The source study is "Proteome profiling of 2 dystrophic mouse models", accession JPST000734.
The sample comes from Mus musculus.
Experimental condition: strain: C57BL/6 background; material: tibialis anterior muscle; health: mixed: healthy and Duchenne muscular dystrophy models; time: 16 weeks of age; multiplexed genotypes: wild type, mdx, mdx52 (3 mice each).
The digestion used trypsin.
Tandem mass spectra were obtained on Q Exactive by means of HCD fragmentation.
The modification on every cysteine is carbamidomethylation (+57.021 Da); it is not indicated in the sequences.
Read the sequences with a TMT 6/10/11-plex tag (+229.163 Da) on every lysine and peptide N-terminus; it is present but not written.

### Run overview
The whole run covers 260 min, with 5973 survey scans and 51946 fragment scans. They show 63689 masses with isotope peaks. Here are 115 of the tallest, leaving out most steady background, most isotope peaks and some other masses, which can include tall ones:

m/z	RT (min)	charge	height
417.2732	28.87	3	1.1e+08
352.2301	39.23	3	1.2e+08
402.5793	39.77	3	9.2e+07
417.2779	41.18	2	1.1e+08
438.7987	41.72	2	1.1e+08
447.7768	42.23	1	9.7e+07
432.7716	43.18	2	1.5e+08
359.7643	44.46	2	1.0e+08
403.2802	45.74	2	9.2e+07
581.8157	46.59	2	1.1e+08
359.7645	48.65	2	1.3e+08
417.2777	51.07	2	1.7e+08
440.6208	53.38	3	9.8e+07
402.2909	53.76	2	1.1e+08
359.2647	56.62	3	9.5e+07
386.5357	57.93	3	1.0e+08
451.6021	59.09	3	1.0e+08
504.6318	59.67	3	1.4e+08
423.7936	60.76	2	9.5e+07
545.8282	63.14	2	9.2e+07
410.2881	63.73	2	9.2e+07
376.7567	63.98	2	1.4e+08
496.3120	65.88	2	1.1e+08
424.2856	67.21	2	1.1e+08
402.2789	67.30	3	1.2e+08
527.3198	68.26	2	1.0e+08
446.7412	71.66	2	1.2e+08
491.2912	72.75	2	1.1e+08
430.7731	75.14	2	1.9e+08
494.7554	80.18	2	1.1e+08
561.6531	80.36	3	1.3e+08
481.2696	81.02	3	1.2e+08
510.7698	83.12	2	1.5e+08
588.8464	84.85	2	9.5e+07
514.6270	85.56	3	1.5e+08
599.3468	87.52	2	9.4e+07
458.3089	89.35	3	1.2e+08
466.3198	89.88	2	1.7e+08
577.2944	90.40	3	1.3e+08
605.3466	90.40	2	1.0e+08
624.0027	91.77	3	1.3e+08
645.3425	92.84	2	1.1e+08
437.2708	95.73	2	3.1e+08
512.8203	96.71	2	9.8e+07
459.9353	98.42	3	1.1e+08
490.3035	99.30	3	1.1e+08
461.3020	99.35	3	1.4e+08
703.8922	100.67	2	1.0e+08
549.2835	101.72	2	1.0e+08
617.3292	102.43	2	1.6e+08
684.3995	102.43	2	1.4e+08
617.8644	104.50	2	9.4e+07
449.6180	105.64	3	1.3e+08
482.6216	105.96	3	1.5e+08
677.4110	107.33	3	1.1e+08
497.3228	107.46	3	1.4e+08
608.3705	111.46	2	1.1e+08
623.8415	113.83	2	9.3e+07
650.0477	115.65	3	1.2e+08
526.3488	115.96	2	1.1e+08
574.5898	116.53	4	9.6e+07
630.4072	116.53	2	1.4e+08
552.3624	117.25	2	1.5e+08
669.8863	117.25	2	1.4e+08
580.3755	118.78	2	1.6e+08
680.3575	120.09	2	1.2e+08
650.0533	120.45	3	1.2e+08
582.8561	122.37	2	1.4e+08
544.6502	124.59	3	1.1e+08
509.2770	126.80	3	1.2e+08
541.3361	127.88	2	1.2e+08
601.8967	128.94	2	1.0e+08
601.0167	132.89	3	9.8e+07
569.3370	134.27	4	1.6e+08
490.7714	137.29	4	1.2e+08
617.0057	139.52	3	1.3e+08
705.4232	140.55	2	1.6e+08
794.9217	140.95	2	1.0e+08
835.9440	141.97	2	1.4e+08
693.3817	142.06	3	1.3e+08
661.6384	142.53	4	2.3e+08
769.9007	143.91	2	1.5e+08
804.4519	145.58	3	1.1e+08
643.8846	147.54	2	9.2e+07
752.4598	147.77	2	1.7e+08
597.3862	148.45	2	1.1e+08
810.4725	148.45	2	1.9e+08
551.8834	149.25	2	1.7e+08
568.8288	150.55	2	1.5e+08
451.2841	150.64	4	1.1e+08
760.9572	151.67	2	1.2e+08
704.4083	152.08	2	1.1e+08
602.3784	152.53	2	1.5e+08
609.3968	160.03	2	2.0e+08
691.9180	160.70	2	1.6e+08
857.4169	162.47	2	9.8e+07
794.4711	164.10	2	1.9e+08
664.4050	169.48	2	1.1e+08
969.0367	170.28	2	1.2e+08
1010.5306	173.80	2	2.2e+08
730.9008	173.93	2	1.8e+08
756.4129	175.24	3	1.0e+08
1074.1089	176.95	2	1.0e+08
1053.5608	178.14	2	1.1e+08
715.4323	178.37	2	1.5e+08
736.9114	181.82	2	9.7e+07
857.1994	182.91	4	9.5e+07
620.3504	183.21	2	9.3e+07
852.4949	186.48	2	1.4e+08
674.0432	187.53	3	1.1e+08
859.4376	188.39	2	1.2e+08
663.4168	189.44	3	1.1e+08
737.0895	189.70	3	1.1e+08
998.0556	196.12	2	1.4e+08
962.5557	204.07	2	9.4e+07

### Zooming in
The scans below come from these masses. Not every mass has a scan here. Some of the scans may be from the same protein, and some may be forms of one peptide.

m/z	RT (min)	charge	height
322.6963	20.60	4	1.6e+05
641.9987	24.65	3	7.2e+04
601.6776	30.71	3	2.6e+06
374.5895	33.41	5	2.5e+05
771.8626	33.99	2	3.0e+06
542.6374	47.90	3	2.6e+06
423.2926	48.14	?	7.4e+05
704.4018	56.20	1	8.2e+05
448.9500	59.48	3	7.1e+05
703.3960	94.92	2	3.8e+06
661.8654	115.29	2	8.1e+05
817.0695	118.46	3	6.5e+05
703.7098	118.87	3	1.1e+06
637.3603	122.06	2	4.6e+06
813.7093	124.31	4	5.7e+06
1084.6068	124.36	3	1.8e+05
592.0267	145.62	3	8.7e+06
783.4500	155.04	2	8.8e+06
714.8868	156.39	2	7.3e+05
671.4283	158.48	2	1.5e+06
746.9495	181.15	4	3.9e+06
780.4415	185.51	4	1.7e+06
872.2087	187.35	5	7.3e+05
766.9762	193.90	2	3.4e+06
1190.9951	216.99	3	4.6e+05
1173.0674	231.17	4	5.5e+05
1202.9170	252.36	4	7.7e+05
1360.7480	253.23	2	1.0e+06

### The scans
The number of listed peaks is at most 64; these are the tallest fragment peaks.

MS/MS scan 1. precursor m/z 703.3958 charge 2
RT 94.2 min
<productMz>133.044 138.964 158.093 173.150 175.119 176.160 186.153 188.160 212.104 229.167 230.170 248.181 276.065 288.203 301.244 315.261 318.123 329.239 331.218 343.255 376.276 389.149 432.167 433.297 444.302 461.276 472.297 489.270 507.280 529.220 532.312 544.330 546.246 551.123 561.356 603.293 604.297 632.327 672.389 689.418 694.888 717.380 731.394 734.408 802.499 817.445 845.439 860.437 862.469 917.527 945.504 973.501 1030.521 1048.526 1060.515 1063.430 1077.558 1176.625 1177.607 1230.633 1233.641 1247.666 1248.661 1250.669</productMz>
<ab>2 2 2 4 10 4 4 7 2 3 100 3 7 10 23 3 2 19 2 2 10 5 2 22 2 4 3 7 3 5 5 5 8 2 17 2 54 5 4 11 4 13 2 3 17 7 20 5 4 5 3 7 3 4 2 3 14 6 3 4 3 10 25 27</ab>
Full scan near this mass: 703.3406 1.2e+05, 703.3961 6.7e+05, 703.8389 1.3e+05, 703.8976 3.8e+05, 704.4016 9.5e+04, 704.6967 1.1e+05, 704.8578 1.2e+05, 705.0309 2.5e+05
Assigned peaks:
- C(cam) immonium, 133.044
- tag ion, 230.170
- int(CD), 276.065
- a1, 301.244
- b1, 329.239
- y1, 376.276
- int(CDL), 389.149
- y2, 433.297
- a2, 461.276
- b2, 489.270
- y3-NH3, 544.330
- y3, 561.356
- b3, 604.297
- y4-NH3, 672.389
- y4, 689.418
- parent-NH3++, 694.888
- b4, 717.380
- y5, 802.499
- a5, 817.445
- b5, 845.439
- y6, 917.527
- a6, 945.504
- b6, 973.501
- b7, 1030.521
- y7, 1077.558
Peptide: VCDLQQGK (0.99)
Protein: Myomesin 2 (Myom2, Q14BI5)

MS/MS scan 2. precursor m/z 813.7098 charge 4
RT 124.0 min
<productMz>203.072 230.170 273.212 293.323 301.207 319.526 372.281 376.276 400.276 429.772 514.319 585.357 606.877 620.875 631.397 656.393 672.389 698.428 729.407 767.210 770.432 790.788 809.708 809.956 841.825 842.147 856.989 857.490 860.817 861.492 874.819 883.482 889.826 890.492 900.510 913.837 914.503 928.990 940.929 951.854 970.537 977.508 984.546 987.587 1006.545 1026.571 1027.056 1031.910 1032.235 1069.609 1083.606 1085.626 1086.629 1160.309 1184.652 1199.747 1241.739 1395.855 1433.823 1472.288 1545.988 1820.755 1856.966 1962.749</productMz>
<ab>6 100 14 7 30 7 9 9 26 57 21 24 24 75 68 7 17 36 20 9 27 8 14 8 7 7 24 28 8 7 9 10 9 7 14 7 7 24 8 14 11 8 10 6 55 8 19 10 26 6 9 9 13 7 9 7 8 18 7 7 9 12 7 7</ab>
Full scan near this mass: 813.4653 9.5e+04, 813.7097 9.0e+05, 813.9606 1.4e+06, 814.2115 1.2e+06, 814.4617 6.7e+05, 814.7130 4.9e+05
Assigned peaks:
- tag ion, 230.170
- a1, 273.212
- b1, 301.207
- a2, 372.281
- y1, 376.276
- b2, 400.276
- y6++, 429.772
- b3, 514.319
- b4, 585.357
- b9++, 620.875
- y4, 631.397
- b5, 672.389
- y11++, 698.428
- b6, 729.407
- b12++, 770.432
- y14++, 856.989
- y14++ isotope, 857.490
- y21+++, 860.817
- b8, 883.482
- y22+++, 889.826
- y15++, 914.503
- b15++, 928.990
- b16++, 977.508
- y25+++, 984.546
- y7, 987.587
- y17++, 1006.545
- b17++, 1027.056
- y8-NH3, 1069.609
- b18++, 1083.606
- y11, 1395.855
- b15, 1856.966
Peptide: AVNASGPGKPSDTSEPVLVEARPGTK (0.99)
Protein: Myomesin 2 (Myom2, Q14BI5)

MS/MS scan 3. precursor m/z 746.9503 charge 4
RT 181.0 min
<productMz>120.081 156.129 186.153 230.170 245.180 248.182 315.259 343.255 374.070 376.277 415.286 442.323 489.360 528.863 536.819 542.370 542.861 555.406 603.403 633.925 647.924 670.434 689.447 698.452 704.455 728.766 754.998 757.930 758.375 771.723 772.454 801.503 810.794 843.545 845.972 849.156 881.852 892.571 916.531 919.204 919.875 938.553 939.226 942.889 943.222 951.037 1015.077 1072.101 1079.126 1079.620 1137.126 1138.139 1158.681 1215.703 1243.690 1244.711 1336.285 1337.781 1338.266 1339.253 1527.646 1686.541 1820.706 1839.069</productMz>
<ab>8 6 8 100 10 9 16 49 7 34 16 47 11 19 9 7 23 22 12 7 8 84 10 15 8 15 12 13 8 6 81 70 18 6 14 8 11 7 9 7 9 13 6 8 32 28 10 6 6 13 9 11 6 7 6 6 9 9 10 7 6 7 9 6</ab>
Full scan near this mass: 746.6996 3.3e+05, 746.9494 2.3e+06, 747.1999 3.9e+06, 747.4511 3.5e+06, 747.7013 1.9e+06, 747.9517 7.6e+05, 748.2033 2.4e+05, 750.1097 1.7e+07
Assigned peaks:
- F immonium, 120.081
- tag ion, 230.170
- y2++, 245.180
- a1, 315.259
- b1, 343.255
- y1, 376.277
- int(GK), 415.286
- b2, 442.323
- y2, 489.360
- y7++, 536.819
- b6++, 542.861
- b3, 555.406
- y3, 603.403
- b8++, 647.924
- b4, 670.434
- b9-H2O++, 689.447
- b9++, 698.452
- y4, 704.455
- b15+++, 728.766
- b10++, 754.998
- y16+++, 772.454
- y5, 801.503
- y17+++, 810.794
- y12++, 845.972
- y6, 916.531
- y14++, 951.037
- y17++, 1215.703
Peptide: LVIN(+0.98)GKPITIFQERDPTNIK (0.99)
Protein: Glyceraldehyde-3-phosphate dehydrogenase (Gapdh, P16858)

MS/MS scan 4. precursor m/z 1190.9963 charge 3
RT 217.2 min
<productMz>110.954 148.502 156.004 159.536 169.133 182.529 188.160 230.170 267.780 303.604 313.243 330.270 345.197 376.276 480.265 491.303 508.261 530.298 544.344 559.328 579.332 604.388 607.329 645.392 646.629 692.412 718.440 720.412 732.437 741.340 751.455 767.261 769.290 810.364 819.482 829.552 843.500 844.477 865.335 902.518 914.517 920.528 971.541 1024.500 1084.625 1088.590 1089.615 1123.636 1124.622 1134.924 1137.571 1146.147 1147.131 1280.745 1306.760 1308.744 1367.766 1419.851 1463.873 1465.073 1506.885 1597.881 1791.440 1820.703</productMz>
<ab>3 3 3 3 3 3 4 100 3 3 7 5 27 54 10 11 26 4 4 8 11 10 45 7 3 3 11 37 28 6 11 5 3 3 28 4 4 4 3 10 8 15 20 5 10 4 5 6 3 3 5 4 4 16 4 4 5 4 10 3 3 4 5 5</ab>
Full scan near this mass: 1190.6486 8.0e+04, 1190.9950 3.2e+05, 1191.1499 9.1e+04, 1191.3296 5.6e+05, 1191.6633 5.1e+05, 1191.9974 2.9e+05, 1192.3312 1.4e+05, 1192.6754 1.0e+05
Assigned peaks:
- tag ion, 230.170
- b1, 345.197
- y1, 376.276
- a2, 480.265
- y2, 491.303
- b2, 508.261
- int(PVIGY), 530.298
- int(WK), 544.344
- a3, 579.332
- y3, 604.388
- b3, 607.329
- int(TWK), 645.392
- a4, 692.412
- b4, 720.412
- b8++, 732.437
- y4, 751.455
- b5, 819.482
- b6-H2O, 902.518
- y5, 914.517
- b6, 920.528
- y6, 971.541
- y7, 1084.625
- b7-H2O, 1088.590
- y9, 1280.745
- y10, 1367.766
- b8, 1463.873
- y12, 1597.881
Peptide: DYVIVTWKPPNTTTESPVIGYFIDK (0.99)
Protein: Myomesin 2 (Myom2, Q14BI5)

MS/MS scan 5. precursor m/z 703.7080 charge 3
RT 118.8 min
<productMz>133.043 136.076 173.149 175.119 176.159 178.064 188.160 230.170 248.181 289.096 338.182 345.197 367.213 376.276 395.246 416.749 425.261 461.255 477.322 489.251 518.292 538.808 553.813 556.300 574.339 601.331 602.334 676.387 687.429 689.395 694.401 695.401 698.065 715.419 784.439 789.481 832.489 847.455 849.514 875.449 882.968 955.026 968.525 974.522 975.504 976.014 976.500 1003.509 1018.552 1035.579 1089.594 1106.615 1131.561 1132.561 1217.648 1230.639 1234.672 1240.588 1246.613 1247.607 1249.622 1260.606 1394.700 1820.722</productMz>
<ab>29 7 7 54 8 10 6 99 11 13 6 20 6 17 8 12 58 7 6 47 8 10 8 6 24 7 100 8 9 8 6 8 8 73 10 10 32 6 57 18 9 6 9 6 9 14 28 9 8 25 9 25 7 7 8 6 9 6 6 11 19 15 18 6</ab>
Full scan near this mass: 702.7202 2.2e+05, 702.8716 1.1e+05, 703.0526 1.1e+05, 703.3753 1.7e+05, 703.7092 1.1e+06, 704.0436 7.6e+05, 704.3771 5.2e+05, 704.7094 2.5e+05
Assigned peaks:
- C(cam) immonium, 133.043
- Y immonium, 136.076
- y1, 175.119
- tag ion, 230.170
- int(CQ), 289.096
- y2, 338.182
- b1, 345.197
- y5-NH3++, 416.749
- y5++, 425.261
- a3, 461.255
- b3, 489.251
- y7++, 518.292
- y8++, 553.813
- a4, 574.339
- b4, 602.334
- a5, 687.429
- b5, 715.419
- y5-NH3, 832.489
- a6, 847.455
- y5, 849.514
- b6, 875.449
- y14++, 882.968
- a7, 975.504
- b7, 1003.509
- y7-NH3, 1018.552
- y7, 1035.579
- y8-NH3, 1089.594
- y8, 1106.615
- b9, 1131.561
- b9 isotope, 1132.561
- y9-NH3, 1217.648
- y9, 1234.672
- b10, 1260.606
- y10, 1394.700
Peptide: DGSLICQAGEPGKYR (0.99)
Protein: Myomesin 2 (Myom2, Q14BI5)

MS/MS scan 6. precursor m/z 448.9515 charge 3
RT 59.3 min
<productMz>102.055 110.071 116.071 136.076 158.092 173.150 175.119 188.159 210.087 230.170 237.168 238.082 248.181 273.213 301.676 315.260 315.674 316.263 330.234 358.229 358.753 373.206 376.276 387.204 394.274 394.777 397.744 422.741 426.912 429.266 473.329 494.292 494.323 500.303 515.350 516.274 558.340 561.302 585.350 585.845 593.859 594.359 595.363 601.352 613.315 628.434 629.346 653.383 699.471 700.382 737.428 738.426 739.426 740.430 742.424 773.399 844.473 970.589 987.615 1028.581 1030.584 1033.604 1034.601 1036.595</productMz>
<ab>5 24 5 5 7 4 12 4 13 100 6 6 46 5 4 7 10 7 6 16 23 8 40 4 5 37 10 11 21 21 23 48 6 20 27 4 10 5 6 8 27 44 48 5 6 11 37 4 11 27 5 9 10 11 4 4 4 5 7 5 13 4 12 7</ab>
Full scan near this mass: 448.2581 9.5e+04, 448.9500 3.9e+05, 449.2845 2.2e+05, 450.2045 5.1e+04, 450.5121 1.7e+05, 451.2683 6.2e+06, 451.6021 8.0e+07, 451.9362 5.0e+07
Assigned peaks:
- y1-NH3, 158.092
- y1, 175.119
- tag ion, 230.170
- a1, 330.234
- b1, 358.229
- y4++, 358.753
- y2-NH3, 515.350
- a3, 601.352
- b3, 629.346
- y4-NH3, 699.471
- b4, 742.424
- y6-NH3, 970.589
- y6, 987.615
Peptide: QE(+14.02)QIAKR (0.80); alternatively DINGALRK (0.05)
The fragments do not clearly separate these candidates.
Protein: Small ribosomal subunit protein eS6 (Rps6, P62754), if the peptide is right

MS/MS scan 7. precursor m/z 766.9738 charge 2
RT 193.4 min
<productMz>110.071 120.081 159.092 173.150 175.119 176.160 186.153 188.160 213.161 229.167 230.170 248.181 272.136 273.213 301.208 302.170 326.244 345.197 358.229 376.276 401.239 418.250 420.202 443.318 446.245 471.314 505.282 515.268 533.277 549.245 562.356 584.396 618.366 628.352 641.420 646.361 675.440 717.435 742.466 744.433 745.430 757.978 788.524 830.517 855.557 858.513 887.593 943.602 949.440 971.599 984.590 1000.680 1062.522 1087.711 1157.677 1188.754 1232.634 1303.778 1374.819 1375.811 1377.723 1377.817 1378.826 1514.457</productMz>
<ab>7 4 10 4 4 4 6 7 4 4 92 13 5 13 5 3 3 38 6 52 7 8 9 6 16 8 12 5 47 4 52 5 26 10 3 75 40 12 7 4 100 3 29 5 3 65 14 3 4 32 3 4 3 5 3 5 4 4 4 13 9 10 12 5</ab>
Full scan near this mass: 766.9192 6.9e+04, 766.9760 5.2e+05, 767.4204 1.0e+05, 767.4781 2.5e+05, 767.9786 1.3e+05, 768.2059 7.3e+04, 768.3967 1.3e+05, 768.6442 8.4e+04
Assigned peaks:
- W immonium, 159.092
- int(LV), 213.161
- tag ion, 230.170
- int(TSL), 302.170
- int(LVI), 326.244
- b1, 345.197
- y1, 376.276
- int(TSLV), 401.239
- a2, 418.250
- b2, 446.245
- a3, 505.282
- b3-H2O, 515.268
- b3, 533.277
- y2, 562.356
- a4, 618.366
- b4-H2O, 628.352
- b4, 646.361
- y3, 675.440
- a5, 717.435
- b5, 745.430
- parent-H2O++, 757.978
- y4, 788.524
- a6, 830.517
- b6, 858.513
- y5, 887.593
- a7, 943.602
- b7, 971.599
- y6, 1000.680
- y7, 1087.711
- b8, 1157.677
- y8, 1188.754
Peptide: DTSLVILWK (0.99)
Protein: Myomesin 2 (Myom2, Q14BI5)

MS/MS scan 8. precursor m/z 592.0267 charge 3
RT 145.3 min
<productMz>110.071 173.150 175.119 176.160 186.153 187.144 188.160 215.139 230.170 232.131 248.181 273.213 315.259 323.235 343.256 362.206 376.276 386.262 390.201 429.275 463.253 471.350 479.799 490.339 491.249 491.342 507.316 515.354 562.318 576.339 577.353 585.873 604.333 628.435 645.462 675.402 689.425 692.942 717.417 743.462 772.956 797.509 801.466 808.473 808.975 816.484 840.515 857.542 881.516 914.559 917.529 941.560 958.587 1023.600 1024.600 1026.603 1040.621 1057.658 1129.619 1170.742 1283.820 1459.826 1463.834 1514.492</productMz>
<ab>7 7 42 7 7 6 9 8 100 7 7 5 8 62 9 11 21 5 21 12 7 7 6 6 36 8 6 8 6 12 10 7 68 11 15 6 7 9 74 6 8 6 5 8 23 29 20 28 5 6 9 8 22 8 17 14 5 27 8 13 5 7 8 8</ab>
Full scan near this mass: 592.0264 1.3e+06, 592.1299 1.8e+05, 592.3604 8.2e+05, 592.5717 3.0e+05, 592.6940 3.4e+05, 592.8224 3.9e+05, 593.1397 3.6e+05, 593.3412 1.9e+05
Assigned peaks:
- y1, 175.119
- int(TL-CO), 187.144
- int(TL), 215.139
- tag ion, 230.170
- y3++, 323.235
- a1, 362.206
- b1, 390.201
- y5++, 429.275
- a2, 463.253
- int(LK), 471.350
- y6++, 479.799
- b2, 491.249
- y2-NH3, 515.354
- a3, 576.339
- y8++, 585.873
- b3, 604.333
- y3-NH3, 628.435
- y3, 645.462
- a4, 689.425
- y10++, 692.942
- b4, 717.417
- y4-NH3, 743.462
- b5, 816.484
- y5-NH3, 840.515
- y5, 857.542
- b6, 917.529
- y6-NH3, 941.560
- y6, 958.587
- y7-NH3, 1040.621
- y7, 1057.658
- b8, 1129.619
- y8, 1170.742
- y9, 1283.820
Peptide: CTLLVTPDLKR (0.99)
Protein: Myomesin 2 (Myom2, Q14BI5)

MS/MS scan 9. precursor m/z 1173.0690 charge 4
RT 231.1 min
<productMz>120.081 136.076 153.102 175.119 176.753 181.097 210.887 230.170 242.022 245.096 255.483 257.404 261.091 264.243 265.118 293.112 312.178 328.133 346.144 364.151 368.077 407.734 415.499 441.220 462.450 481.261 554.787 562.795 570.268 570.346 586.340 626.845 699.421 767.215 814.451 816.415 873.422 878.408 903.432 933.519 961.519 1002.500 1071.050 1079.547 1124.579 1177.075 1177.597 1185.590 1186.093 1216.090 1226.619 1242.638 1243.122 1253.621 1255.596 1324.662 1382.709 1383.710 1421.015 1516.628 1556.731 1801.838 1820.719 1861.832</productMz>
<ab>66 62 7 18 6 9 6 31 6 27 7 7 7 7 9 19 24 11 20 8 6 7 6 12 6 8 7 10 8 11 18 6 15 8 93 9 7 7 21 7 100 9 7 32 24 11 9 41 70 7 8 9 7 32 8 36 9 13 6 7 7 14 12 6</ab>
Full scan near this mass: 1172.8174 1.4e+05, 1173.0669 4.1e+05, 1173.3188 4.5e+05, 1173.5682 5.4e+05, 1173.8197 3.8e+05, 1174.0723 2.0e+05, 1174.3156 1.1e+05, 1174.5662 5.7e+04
Assigned peaks:
- F immonium, 120.081
- Y immonium, 136.076
- y1, 175.119
- tag ion, 230.170
- int(PM(+15.99)), 245.096
- int(ME), 261.091
- int(YE-CO), 265.118
- int(YE), 293.112
- y2, 312.178
- int(PM(+15.99)T-H2O), 328.133
- int(PM(+15.99)T), 346.144
- int(YEA), 364.151
- y3, 441.220
- y4, 570.268
- int(PDK), 570.346
- b3, 586.340
- b4, 699.421
- b5, 814.451
- y7, 903.432
- a6, 933.519
- b6, 961.519
- y8, 1002.500
- y16++, 1079.547
- b7, 1124.579
- y18-NH3++, 1177.075
- y18++, 1185.590
- y18++ isotope, 1186.093
- y10-H2O, 1226.619
- b8, 1253.621
- b9, 1324.662
Peptide: LNEIDFYEAFMEEPM(+15.99)TIPDKPNSEEEIVSFVEEHR selected as M+1 (0.80)
Protein: Calsequestrin-1 (Casq1, O09165), if the peptide is right

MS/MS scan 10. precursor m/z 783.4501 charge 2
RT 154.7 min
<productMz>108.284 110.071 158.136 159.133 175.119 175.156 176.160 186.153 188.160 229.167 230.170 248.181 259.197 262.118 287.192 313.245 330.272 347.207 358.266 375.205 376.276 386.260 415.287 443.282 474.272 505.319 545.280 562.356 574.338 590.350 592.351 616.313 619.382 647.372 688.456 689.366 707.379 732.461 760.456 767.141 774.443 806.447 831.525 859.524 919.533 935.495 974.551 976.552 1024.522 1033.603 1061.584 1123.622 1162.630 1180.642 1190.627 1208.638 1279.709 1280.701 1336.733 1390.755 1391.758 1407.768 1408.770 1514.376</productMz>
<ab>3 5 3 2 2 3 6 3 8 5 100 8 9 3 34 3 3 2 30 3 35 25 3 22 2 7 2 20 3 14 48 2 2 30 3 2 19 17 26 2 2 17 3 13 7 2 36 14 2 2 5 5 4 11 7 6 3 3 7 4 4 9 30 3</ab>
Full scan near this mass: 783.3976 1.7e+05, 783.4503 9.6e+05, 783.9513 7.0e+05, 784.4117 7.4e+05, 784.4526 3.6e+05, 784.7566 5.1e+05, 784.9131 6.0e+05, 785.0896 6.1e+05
Assigned peaks:
- tag ion, 230.170
- a1, 259.197
- int(GFG), 262.118
- b1, 287.192
- a2, 358.266
- int(GFGL), 375.205
- y1, 376.276
- b2, 386.260
- a3, 415.287
- b3, 443.282
- y2, 505.319
- a4, 562.356
- y3-H2O, 574.338
- b4, 590.350
- y3, 592.351
- a5, 619.382
- b5, 647.372
- y4-H2O, 689.366
- y4, 707.379
- a6, 732.461
- b6, 760.456
- parent-H2O++, 774.443
- y5, 806.447
- a7, 831.525
- b7, 859.524
- y6, 919.533
- b8, 974.551
- y7, 976.552
- b9, 1061.584
- y8, 1123.622
- y9-H2O, 1162.630
- y9, 1180.642
- b10, 1190.627
- y10, 1279.709
- y10 isotope, 1280.701
Peptide: GVGFGLVDSEK (0.99)
Protein: Calsequestrin-1 (Casq1, O09165)

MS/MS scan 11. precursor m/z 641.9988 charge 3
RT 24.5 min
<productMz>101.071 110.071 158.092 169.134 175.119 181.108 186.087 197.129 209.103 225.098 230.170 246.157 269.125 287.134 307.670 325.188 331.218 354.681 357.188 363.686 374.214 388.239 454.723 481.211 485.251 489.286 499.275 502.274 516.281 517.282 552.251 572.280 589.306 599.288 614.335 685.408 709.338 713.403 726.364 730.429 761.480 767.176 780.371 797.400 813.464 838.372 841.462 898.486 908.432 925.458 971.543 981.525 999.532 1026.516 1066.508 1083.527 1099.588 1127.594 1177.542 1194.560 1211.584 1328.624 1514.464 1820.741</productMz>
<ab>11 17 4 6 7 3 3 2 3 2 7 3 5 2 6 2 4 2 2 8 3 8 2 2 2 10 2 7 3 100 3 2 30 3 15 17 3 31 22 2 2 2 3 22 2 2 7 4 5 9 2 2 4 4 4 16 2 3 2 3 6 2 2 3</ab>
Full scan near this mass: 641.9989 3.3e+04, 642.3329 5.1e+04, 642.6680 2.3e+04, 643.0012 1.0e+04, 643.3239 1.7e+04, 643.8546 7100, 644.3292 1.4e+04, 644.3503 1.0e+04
Assigned peaks:
- Q immonium, 101.071
- H immonium, 110.071
- y1-NH3, 158.092
- int(PV-CO), 169.134
- y1, 175.119
- int(AH-CO), 181.108
- int(QG), 186.087
- int(PV), 197.129
- int(AH), 209.103
- int(HS), 225.098
- tag ion, 230.170
- y2, 246.157
- int(QGT-H2O), 269.125
- int(QGT), 287.134
- int(PVQ), 325.188
- b1, 331.218
- y6-H2O++, 354.681
- y3-NH3, 357.188
- y6++, 363.686
- y3, 374.214
- b2, 388.239
- y8-NH3++, 454.723
- int(HSQQ), 481.211
- y4-NH3, 485.251
- a3, 489.286
- b3-H2O, 499.275
- y4, 502.274
- b3, 517.282
- y5-NH3, 572.280
- y5, 589.306
- b4, 614.335
- a5, 685.408
- y6-NH3, 709.338
- b5, 713.403
- y6, 726.364
- y7-NH3, 780.371
- y7, 797.400
- a6, 813.464
- b6, 841.462
- b7, 898.486
- y8-NH3, 908.432
- y8, 925.458
- a8, 971.543
- b8-H2O, 981.525
- b8, 999.532
- y9, 1026.516
- y10-NH3, 1066.508
- y10, 1083.527
- a9, 1099.588
- b9, 1127.594
- y11-NH3, 1194.560
- y11, 1211.584
Peptide: TGEPVQGTQAHSQQAR (0.99)
Protein: Transforming, acidic coiled-coil containing protein 2 (Tacc2, E9Q8T1)

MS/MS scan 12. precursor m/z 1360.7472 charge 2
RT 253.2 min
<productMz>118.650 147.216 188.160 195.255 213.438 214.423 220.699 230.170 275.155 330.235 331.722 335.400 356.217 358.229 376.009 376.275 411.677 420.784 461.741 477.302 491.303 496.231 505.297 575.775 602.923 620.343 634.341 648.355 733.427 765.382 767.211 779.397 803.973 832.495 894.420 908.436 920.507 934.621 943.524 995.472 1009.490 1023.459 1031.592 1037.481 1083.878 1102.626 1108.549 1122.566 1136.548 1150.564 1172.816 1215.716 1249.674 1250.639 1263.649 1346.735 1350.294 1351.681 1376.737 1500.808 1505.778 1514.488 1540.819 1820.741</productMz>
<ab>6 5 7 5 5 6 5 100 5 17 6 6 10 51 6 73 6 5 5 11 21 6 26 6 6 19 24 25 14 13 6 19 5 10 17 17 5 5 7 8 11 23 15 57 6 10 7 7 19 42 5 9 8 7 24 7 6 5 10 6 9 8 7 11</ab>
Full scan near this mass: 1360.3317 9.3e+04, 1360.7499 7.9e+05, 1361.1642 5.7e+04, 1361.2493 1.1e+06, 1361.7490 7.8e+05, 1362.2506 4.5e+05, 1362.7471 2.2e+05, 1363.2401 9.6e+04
Assigned peaks:
- tag ion, 230.170
- a1, 330.235
- int(ELI), 356.217
- b1, 358.229
- y1, 376.275
- a2, 477.302
- y2, 491.303
- b2, 505.297
- y3, 620.343
- b3, 648.355
- y4, 733.427
- b4, 779.397
- y5, 832.495
- b5, 908.436
- y6-NH3, 943.524
- a6, 1009.490
- y7, 1031.592
- b6, 1037.481
- y8, 1102.626
- a7, 1122.566
- b7, 1150.564
- y9, 1215.716
- b8, 1263.649
- b9, 1376.737
- b10, 1505.778
Peptide: QFE(+14.02)MEELILELAAQVLEDK (0.30); alternatively QFEME(+14.02)ELILELAAQVLEDK (0.30); alternatively QFEMEE(+14.02)LILELAAQVLEDK (0.30)
Localization is not certain.
Protein: Calsequestrin-1 (Casq1, O09165)

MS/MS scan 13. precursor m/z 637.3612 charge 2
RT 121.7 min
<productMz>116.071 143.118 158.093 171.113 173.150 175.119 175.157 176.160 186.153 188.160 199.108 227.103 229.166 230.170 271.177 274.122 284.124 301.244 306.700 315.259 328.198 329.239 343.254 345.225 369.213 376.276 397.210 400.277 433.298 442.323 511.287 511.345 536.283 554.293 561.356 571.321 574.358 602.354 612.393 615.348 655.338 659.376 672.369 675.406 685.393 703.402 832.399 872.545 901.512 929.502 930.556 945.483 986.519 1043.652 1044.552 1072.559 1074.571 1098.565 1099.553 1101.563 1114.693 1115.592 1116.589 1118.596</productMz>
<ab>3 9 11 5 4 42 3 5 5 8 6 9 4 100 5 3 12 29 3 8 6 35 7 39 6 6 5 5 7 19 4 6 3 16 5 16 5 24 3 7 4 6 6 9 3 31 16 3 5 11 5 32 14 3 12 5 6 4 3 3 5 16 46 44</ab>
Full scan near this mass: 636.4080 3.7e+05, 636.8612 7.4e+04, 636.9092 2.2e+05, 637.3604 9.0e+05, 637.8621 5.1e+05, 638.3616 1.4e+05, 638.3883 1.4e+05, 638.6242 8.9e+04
Assigned peaks:
- int(GI-CO), 143.118
- y1-NH3, 158.093
- int(GI), 171.113
- y1, 175.119
- int(TP), 199.108
- int(PE), 227.103
- tag ion, 230.170
- y2-NH3, 271.177
- int(LC), 274.122
- int(PEG), 284.124
- a1, 301.244
- y3-NH3, 328.198
- b1, 329.239
- y3, 345.225
- int(PEGI), 397.210
- b2, 442.323
- y5-NH3, 554.293
- y5, 571.321
- a3, 574.358
- b3, 602.354
- y6-NH3, 655.338
- y6, 672.369
- a4, 675.406
- b4-H2O, 685.393
- b4, 703.402
- y7, 832.399
- a6, 901.512
- b6, 929.502
- y8, 945.483
- b7, 986.519
Peptide: VLCTPEGIR (0.99)
Protein: Myomesin 2 (Myom2, Q14BI5)

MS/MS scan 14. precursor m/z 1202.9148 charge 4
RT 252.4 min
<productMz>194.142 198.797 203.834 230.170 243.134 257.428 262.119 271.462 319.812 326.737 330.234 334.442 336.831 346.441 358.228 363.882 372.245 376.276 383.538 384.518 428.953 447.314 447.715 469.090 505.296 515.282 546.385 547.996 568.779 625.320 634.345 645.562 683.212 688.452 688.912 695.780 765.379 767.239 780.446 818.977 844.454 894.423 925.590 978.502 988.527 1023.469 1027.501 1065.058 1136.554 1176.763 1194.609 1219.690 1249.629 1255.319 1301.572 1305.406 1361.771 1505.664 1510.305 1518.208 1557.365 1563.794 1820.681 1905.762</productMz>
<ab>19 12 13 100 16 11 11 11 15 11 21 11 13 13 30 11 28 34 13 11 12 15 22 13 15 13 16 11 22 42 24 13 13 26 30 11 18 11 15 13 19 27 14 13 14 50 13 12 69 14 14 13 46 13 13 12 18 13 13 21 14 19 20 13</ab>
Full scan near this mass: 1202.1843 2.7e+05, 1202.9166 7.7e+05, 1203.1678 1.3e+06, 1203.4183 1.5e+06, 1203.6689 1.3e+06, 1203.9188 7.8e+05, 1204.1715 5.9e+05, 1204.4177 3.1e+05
Assigned peaks:
- tag ion, 230.170
- int(GFG), 262.119
- a1, 330.234
- b1, 358.228
- y1, 376.276
- y2, 447.314
- b2, 505.296
- y3, 546.385
- b3, 634.345
- y5, 688.452
- y9++, 688.912
- b4, 765.379
- b5, 894.423
- b6, 1023.469
- b7, 1136.554
- b8, 1249.629
- y20++, 1361.771
Peptide: QFEMEELILELAAQVLEDKGVGFGLVDSEKDAAVAK (0.90)
Protein: Calsequestrin-1 (Casq1, O09165)

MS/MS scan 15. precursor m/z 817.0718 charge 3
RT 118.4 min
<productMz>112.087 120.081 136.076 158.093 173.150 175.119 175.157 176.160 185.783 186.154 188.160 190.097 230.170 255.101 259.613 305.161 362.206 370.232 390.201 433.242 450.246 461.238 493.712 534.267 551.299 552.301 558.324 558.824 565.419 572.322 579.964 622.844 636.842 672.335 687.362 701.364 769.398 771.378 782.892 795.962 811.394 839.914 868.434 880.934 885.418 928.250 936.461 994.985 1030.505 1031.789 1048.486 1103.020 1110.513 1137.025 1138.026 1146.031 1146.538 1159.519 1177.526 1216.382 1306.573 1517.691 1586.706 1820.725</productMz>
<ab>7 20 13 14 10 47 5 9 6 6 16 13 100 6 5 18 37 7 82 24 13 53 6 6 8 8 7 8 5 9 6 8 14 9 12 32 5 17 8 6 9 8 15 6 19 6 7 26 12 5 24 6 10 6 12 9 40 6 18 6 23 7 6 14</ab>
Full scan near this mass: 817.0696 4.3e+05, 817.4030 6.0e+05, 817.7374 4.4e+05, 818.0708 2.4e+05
Assigned peaks:
- R-NH3 immonium, 112.087
- F immonium, 120.081
- Y immonium, 136.076
- y1-NH3, 158.093
- y1, 175.119
- tag ion, 230.170
- y2-NH3, 305.161
- a1, 362.206
- b1, 390.201
- a2, 433.242
- y4, 450.246
- b2, 461.238
- y5-NH3, 534.267
- y5, 551.299
- b6++, 572.322
- b7++, 636.842
- b4, 672.335
- b8++, 701.364
- y7, 771.378
- b9++, 782.892
- parent-NH3+++, 811.394
- b10++, 839.914
- b11++, 868.434
- y13-NH3++, 880.934
- y8, 885.418
- y15++, 994.985
- y16++, 1030.505
- y9, 1048.486
- y10-H2O, 1159.519
- y10, 1177.526
- y11, 1306.573
Peptide: CAPNNKEEYNGYTGAFR (0.99)
Protein: Serotransferrin (Tf, Q921I1)

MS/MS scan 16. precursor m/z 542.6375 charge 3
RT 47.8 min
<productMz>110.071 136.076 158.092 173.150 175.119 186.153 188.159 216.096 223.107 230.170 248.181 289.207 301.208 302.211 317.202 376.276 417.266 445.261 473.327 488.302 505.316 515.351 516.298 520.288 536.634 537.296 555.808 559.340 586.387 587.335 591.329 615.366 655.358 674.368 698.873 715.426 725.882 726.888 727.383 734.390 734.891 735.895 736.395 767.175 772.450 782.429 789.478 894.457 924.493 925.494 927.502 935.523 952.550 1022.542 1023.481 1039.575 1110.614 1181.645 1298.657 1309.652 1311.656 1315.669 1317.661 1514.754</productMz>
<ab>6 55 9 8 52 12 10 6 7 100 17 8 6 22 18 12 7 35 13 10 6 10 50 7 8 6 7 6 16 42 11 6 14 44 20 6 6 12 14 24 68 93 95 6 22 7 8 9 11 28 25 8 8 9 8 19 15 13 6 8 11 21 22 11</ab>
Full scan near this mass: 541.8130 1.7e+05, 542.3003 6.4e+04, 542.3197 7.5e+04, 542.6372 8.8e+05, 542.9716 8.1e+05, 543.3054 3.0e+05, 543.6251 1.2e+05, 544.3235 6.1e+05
Assigned peaks:
- Y immonium, 136.076
- y1-NH3, 158.092
- y1, 175.119
- tag ion, 230.170
- a1, 289.207
- y3++, 302.211
- b1, 317.202
- a2, 417.266
- b2, 445.261
- a3, 488.302
- y2-NH3, 515.351
- b3, 516.298
- y7++, 520.288
- parent-H2O+++, 536.634
- y8++, 555.808
- a4, 559.340
- y3-NH3, 586.387
- b4, 587.335
- y9++, 591.329
- int(GEAK), 615.366
- y10++, 655.358
- b5, 674.368
- y4-NH3, 715.426
- y5-NH3, 772.450
- y5, 789.478
- b7, 894.457
- y6-NH3, 935.523
- y6, 952.550
- y7-NH3, 1022.542
- y7, 1039.575
- y8, 1110.614
- y9, 1181.645
Peptide: SQAASYGEAKR (0.99)
Protein: Myomesin 2 (Myom2, Q14BI5)

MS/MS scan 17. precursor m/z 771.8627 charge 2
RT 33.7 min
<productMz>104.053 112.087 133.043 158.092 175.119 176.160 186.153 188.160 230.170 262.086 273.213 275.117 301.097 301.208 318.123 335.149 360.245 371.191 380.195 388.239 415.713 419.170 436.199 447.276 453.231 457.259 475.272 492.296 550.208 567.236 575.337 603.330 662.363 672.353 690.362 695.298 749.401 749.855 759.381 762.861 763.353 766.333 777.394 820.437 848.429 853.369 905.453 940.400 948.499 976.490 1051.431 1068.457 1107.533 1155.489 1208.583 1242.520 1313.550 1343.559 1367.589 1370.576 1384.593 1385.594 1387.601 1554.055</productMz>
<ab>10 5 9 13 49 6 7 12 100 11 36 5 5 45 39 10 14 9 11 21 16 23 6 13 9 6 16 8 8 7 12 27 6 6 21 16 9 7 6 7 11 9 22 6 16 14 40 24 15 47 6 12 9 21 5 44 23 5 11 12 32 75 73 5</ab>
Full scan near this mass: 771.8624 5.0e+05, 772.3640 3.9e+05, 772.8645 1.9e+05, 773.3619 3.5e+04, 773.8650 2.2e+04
Assigned peaks:
- M immonium, 104.053
- R-NH3 immonium, 112.087
- C(cam) immonium, 133.043
- y1-NH3, 158.092
- y1, 175.119
- tag ion, 230.170
- int(TC), 262.086
- a1, 273.213
- b1, 301.208
- y2-NH3, 318.123
- y2, 335.149
- a2, 360.245
- b2, 388.239
- y3-NH3, 419.170
- y3, 436.199
- a3, 447.276
- b3-H2O, 457.259
- b3, 475.272
- y4-NH3, 550.208
- y4, 567.236
- a4, 575.337
- b4, 603.330
- a5, 662.363
- b5-H2O, 672.353
- b5, 690.362
- y6, 695.298
- a6, 749.401
- b6-H2O, 759.381
- parent-H2O++, 762.861
- parent-NH3++, 763.353
- y7, 766.333
- b6, 777.394
- a7, 820.437
- b7, 848.429
- y8, 853.369
- b8, 905.453
- y9, 940.400
- a9, 948.499
- b9, 976.490
- y10-NH3, 1051.431
- y10, 1068.457
- b10, 1107.533
- y11, 1155.489
- b11, 1208.583
- y12, 1242.520
Peptide: ASSQSSAGAMTCR (0.99)
Protein: Myomesin 2 (Myom2, Q14BI5)

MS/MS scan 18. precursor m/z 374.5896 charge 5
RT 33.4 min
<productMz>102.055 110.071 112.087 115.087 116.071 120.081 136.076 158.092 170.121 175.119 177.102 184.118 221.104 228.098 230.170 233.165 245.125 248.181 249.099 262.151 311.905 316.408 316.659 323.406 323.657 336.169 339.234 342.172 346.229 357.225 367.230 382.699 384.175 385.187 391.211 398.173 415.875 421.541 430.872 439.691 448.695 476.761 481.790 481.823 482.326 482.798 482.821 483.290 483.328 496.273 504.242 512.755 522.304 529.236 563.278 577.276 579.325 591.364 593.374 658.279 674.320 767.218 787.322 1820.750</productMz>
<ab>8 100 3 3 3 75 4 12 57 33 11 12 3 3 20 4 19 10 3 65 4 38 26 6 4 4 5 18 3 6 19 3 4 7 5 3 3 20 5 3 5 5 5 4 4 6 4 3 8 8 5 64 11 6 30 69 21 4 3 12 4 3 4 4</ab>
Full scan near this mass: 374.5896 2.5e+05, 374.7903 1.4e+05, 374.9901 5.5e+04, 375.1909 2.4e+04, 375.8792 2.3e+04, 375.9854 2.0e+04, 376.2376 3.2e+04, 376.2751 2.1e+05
Assigned peaks:
- E immonium, 102.055
- H immonium, 110.071
- R-NH3 immonium, 112.087
- F immonium, 120.081
- y1-NH3, 158.092
- y1, 175.119
- b1++, 184.118
- tag ion, 230.170
- y2-NH3, 245.125
- y2, 262.151
- a1, 339.234
- b6+++, 342.172
- y3-H2O, 357.225
- b1, 367.230
- b4-NH3++, 382.699
- b7+++, 385.187
- b4++, 391.211
- b8+++, 430.872
- b2, 496.273
- b6-NH3++, 504.242
- b6++, 512.755
- y4, 522.304
- int(ERQD), 529.236
- b7++, 577.276
- y5, 579.325
- b9++, 674.320
Peptide: HEERQDEHGFISR (0.99)
Protein: Alpha-crystallin B chain (Cryab, P23927)

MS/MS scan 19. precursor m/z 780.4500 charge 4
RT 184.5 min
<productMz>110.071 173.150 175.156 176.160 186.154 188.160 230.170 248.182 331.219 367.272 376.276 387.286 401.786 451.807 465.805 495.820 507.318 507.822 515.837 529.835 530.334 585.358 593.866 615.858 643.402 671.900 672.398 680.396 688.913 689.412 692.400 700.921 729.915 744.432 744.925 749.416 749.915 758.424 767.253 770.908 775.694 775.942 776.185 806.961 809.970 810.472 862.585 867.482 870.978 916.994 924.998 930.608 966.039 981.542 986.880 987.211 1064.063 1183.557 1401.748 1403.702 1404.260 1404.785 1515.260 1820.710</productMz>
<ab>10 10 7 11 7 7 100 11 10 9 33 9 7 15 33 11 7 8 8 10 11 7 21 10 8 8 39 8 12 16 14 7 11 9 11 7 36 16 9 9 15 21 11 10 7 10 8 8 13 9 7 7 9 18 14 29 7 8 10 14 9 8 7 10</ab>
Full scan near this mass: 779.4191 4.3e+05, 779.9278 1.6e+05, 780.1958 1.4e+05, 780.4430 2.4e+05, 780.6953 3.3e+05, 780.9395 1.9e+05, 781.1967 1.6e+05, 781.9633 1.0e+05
Assigned peaks: none
Peptide: no reliable match

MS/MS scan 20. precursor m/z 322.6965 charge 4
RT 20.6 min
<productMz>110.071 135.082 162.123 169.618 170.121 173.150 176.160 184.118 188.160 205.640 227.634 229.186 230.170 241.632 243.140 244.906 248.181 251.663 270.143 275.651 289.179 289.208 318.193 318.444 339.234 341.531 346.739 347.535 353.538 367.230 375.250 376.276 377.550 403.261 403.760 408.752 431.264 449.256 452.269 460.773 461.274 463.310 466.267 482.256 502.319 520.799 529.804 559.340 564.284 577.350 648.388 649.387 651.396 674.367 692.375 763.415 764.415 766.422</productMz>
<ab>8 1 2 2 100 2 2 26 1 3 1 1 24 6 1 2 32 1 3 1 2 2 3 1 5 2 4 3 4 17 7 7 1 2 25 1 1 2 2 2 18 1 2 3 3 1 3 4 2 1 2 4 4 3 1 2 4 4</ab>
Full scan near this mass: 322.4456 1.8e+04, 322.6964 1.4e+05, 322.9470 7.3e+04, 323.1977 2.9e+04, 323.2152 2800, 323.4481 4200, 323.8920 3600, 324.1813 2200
Assigned peaks:
- H immonium, 110.071
- b1++, 184.118
- tag ion, 230.170
- parent-H2O++++, 318.193
- parent-NH3++++, 318.444
- a1, 339.234
- b1, 367.230
- y1, 376.276
- y6++, 461.274
Peptide: HMLIGMK (0.85)
Protein: Perilipin-4 (Plin4, O88492)

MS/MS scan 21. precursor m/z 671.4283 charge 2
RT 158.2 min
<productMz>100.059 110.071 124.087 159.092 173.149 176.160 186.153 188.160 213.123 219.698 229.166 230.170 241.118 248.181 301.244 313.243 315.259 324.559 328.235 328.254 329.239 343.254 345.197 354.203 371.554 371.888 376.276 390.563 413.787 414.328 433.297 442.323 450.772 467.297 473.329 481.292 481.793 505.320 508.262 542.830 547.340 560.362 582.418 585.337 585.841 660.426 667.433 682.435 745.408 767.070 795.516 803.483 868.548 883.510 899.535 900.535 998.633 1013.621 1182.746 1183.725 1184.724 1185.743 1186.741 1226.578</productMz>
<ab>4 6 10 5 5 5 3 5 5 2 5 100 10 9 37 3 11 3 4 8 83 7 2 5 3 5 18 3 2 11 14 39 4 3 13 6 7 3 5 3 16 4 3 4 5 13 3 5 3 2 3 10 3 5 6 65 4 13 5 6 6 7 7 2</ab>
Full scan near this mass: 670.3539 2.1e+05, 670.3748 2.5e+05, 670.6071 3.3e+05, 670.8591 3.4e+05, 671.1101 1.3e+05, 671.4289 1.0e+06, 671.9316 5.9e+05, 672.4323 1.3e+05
Assigned peaks:
- int(PE(+14.02)-CO), 213.123
- tag ion, 230.170
- int(PE(+14.02)), 241.118
- a1, 301.244
- b1, 329.239
- int(IPE(+14.02)), 354.203
- y1, 376.276
- a2, 414.328
- y2, 433.297
- b2, 442.323
- y6++, 450.772
- y3, 547.340
- y4, 660.426
- b4, 682.435
- b5, 795.516
- y5, 803.483
- y6-NH3, 883.510
- y6, 900.535
- y7, 1013.621
Peptide: VIPE(+14.02)LNGK (0.90)
Protein: Glyceraldehyde-3-phosphate dehydrogenase (Gapdh, P16858)

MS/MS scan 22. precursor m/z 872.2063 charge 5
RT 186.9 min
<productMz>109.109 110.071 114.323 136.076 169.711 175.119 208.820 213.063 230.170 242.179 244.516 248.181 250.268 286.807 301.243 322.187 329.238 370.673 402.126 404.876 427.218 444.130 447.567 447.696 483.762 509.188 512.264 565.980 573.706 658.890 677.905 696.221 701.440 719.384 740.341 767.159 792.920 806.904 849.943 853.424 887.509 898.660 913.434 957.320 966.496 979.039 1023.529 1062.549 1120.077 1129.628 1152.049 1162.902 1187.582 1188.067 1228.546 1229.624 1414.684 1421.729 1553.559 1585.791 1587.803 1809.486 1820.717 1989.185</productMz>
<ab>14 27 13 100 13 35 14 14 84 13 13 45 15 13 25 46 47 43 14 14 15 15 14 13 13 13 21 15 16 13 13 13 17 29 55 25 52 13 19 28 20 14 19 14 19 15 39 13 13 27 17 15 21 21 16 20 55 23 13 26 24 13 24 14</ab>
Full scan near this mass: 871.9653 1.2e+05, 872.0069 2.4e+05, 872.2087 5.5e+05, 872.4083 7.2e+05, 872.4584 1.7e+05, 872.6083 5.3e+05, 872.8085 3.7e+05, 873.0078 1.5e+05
Assigned peaks:
- H immonium, 110.071
- Y immonium, 136.076
- y1, 175.119
- tag ion, 230.170
- b4++, 370.673
- b5++, 427.218
- b6++, 483.762
- int(PCNH), 509.188
- b7++, 512.264
- y6, 719.384
- b4, 740.341
- y11++, 792.920
- b5, 853.424
- b6, 966.496
- b7, 1023.529
- y17++, 1152.049
- y18++, 1187.582
- y18++ isotope, 1188.067
Peptide: HEEDLLGYYVDCCVAGTNMWEPCNHKPIGYNR selected as M+1 (0.55); alternatively HEEDLLGYYVDCCVAGTN(+0.98)MWEPCNHKPIGYNR (0.20); alternatively HEEDLLGYYVDCCVAGTNMWEPCN(+0.98)HKPIGYNR (0.05)
Protein: Myomesin 2 (Myom2, Q14BI5), if the peptide is right

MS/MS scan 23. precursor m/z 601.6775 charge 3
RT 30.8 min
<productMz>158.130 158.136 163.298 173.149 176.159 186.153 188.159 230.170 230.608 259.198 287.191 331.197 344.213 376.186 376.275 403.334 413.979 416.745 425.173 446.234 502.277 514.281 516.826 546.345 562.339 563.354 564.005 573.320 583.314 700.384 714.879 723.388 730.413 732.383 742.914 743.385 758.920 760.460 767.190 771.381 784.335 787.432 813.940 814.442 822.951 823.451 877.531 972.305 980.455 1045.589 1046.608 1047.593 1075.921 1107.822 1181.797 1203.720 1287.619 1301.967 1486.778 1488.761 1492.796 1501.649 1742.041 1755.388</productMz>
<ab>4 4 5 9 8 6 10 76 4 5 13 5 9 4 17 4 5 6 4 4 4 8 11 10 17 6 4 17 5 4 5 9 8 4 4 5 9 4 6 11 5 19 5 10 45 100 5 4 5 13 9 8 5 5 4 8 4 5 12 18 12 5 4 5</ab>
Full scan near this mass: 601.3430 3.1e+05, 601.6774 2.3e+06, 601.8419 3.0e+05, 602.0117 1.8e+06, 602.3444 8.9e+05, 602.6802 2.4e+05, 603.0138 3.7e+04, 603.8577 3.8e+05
Assigned peaks: none
Peptide: not identified

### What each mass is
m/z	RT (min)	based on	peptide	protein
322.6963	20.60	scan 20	HMLIGMK	Plin4
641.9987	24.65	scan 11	TGEPVQGTQAHSQQAR	Tacc2
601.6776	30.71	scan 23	unassigned	-
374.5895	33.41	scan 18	HEERQDEHGFISR	Cryab
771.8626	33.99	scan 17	ASSQSSAGAMTCR	Myom2
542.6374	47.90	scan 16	SQAASYGEAKR	Myom2
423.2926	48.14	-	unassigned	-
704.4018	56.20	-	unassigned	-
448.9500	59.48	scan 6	QE(+14.02)QIAKR (uncertain)	Rps6, if the peptide is right
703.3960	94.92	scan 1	VCDLQQGK	Myom2
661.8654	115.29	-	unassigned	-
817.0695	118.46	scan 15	CAPNNKEEYNGYTGAFR	Tf
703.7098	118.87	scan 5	DGSLICQAGEPGKYR	Myom2
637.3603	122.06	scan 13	VLCTPEGIR	Myom2
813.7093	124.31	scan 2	AVNASGPGKPSDTSEPVLVEARPGTK	Myom2
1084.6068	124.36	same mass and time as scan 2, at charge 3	AVNASGPGKPSDTSEPVLVEARPGTK	Myom2
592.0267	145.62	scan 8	CTLLVTPDLKR	Myom2
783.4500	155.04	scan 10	GVGFGLVDSEK	Casq1
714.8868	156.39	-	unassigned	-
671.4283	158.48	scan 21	VIPE(+14.02)LNGK	Gapdh
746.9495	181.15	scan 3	LVIN(+0.98)GKPITIFQERDPTNIK	Gapdh
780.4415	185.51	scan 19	unassigned	-
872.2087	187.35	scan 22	HEEDLLGYYVDCCVAGTNMWEPCNHKPIGYNR selected as M+1 (uncertain)	Myom2, if the peptide is right
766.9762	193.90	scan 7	DTSLVILWK	Myom2
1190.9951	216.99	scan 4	DYVIVTWKPPNTTTESPVIGYFIDK	Myom2
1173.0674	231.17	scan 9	LNEIDFYEAFMEEPM(+15.99)TIPDKPNSEEEIVSFVEEHR selected as M+1 (uncertain)	Casq1, if the peptide is right
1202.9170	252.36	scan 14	QFEMEELILELAAQVLEDKGVGFGLVDSEKDAAVAK	Casq1
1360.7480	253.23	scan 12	QFE(+14.02)MEELILELAAQVLEDK (site uncertain)	Casq1

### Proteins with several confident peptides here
- Scans 1, 2, 4, 5, 7, 8, 13, 16 and 17: 9 peptides of Myomesin 2 (Myom2, Q14BI5). These scans cover residues 57-69, 91-101, 190-204, 299-309, 397-421, 826-834, 874-881, 889-914 and 1240-1248 of its 1463 residues. Scan 22 may belong here too.
- Scans 3 and 21: 2 peptides of Glyceraldehyde-3-phosphate dehydrogenase (Gapdh, P16858). These scans cover residues 65-84 and 218-225 of its 333 residues.
- Scans 10, 12 and 14: 3 peptides of Calsequestrin-1 (Casq1, O09165). These scans cover residues 84-119 of its 405 residues. Scan 9 may belong here too.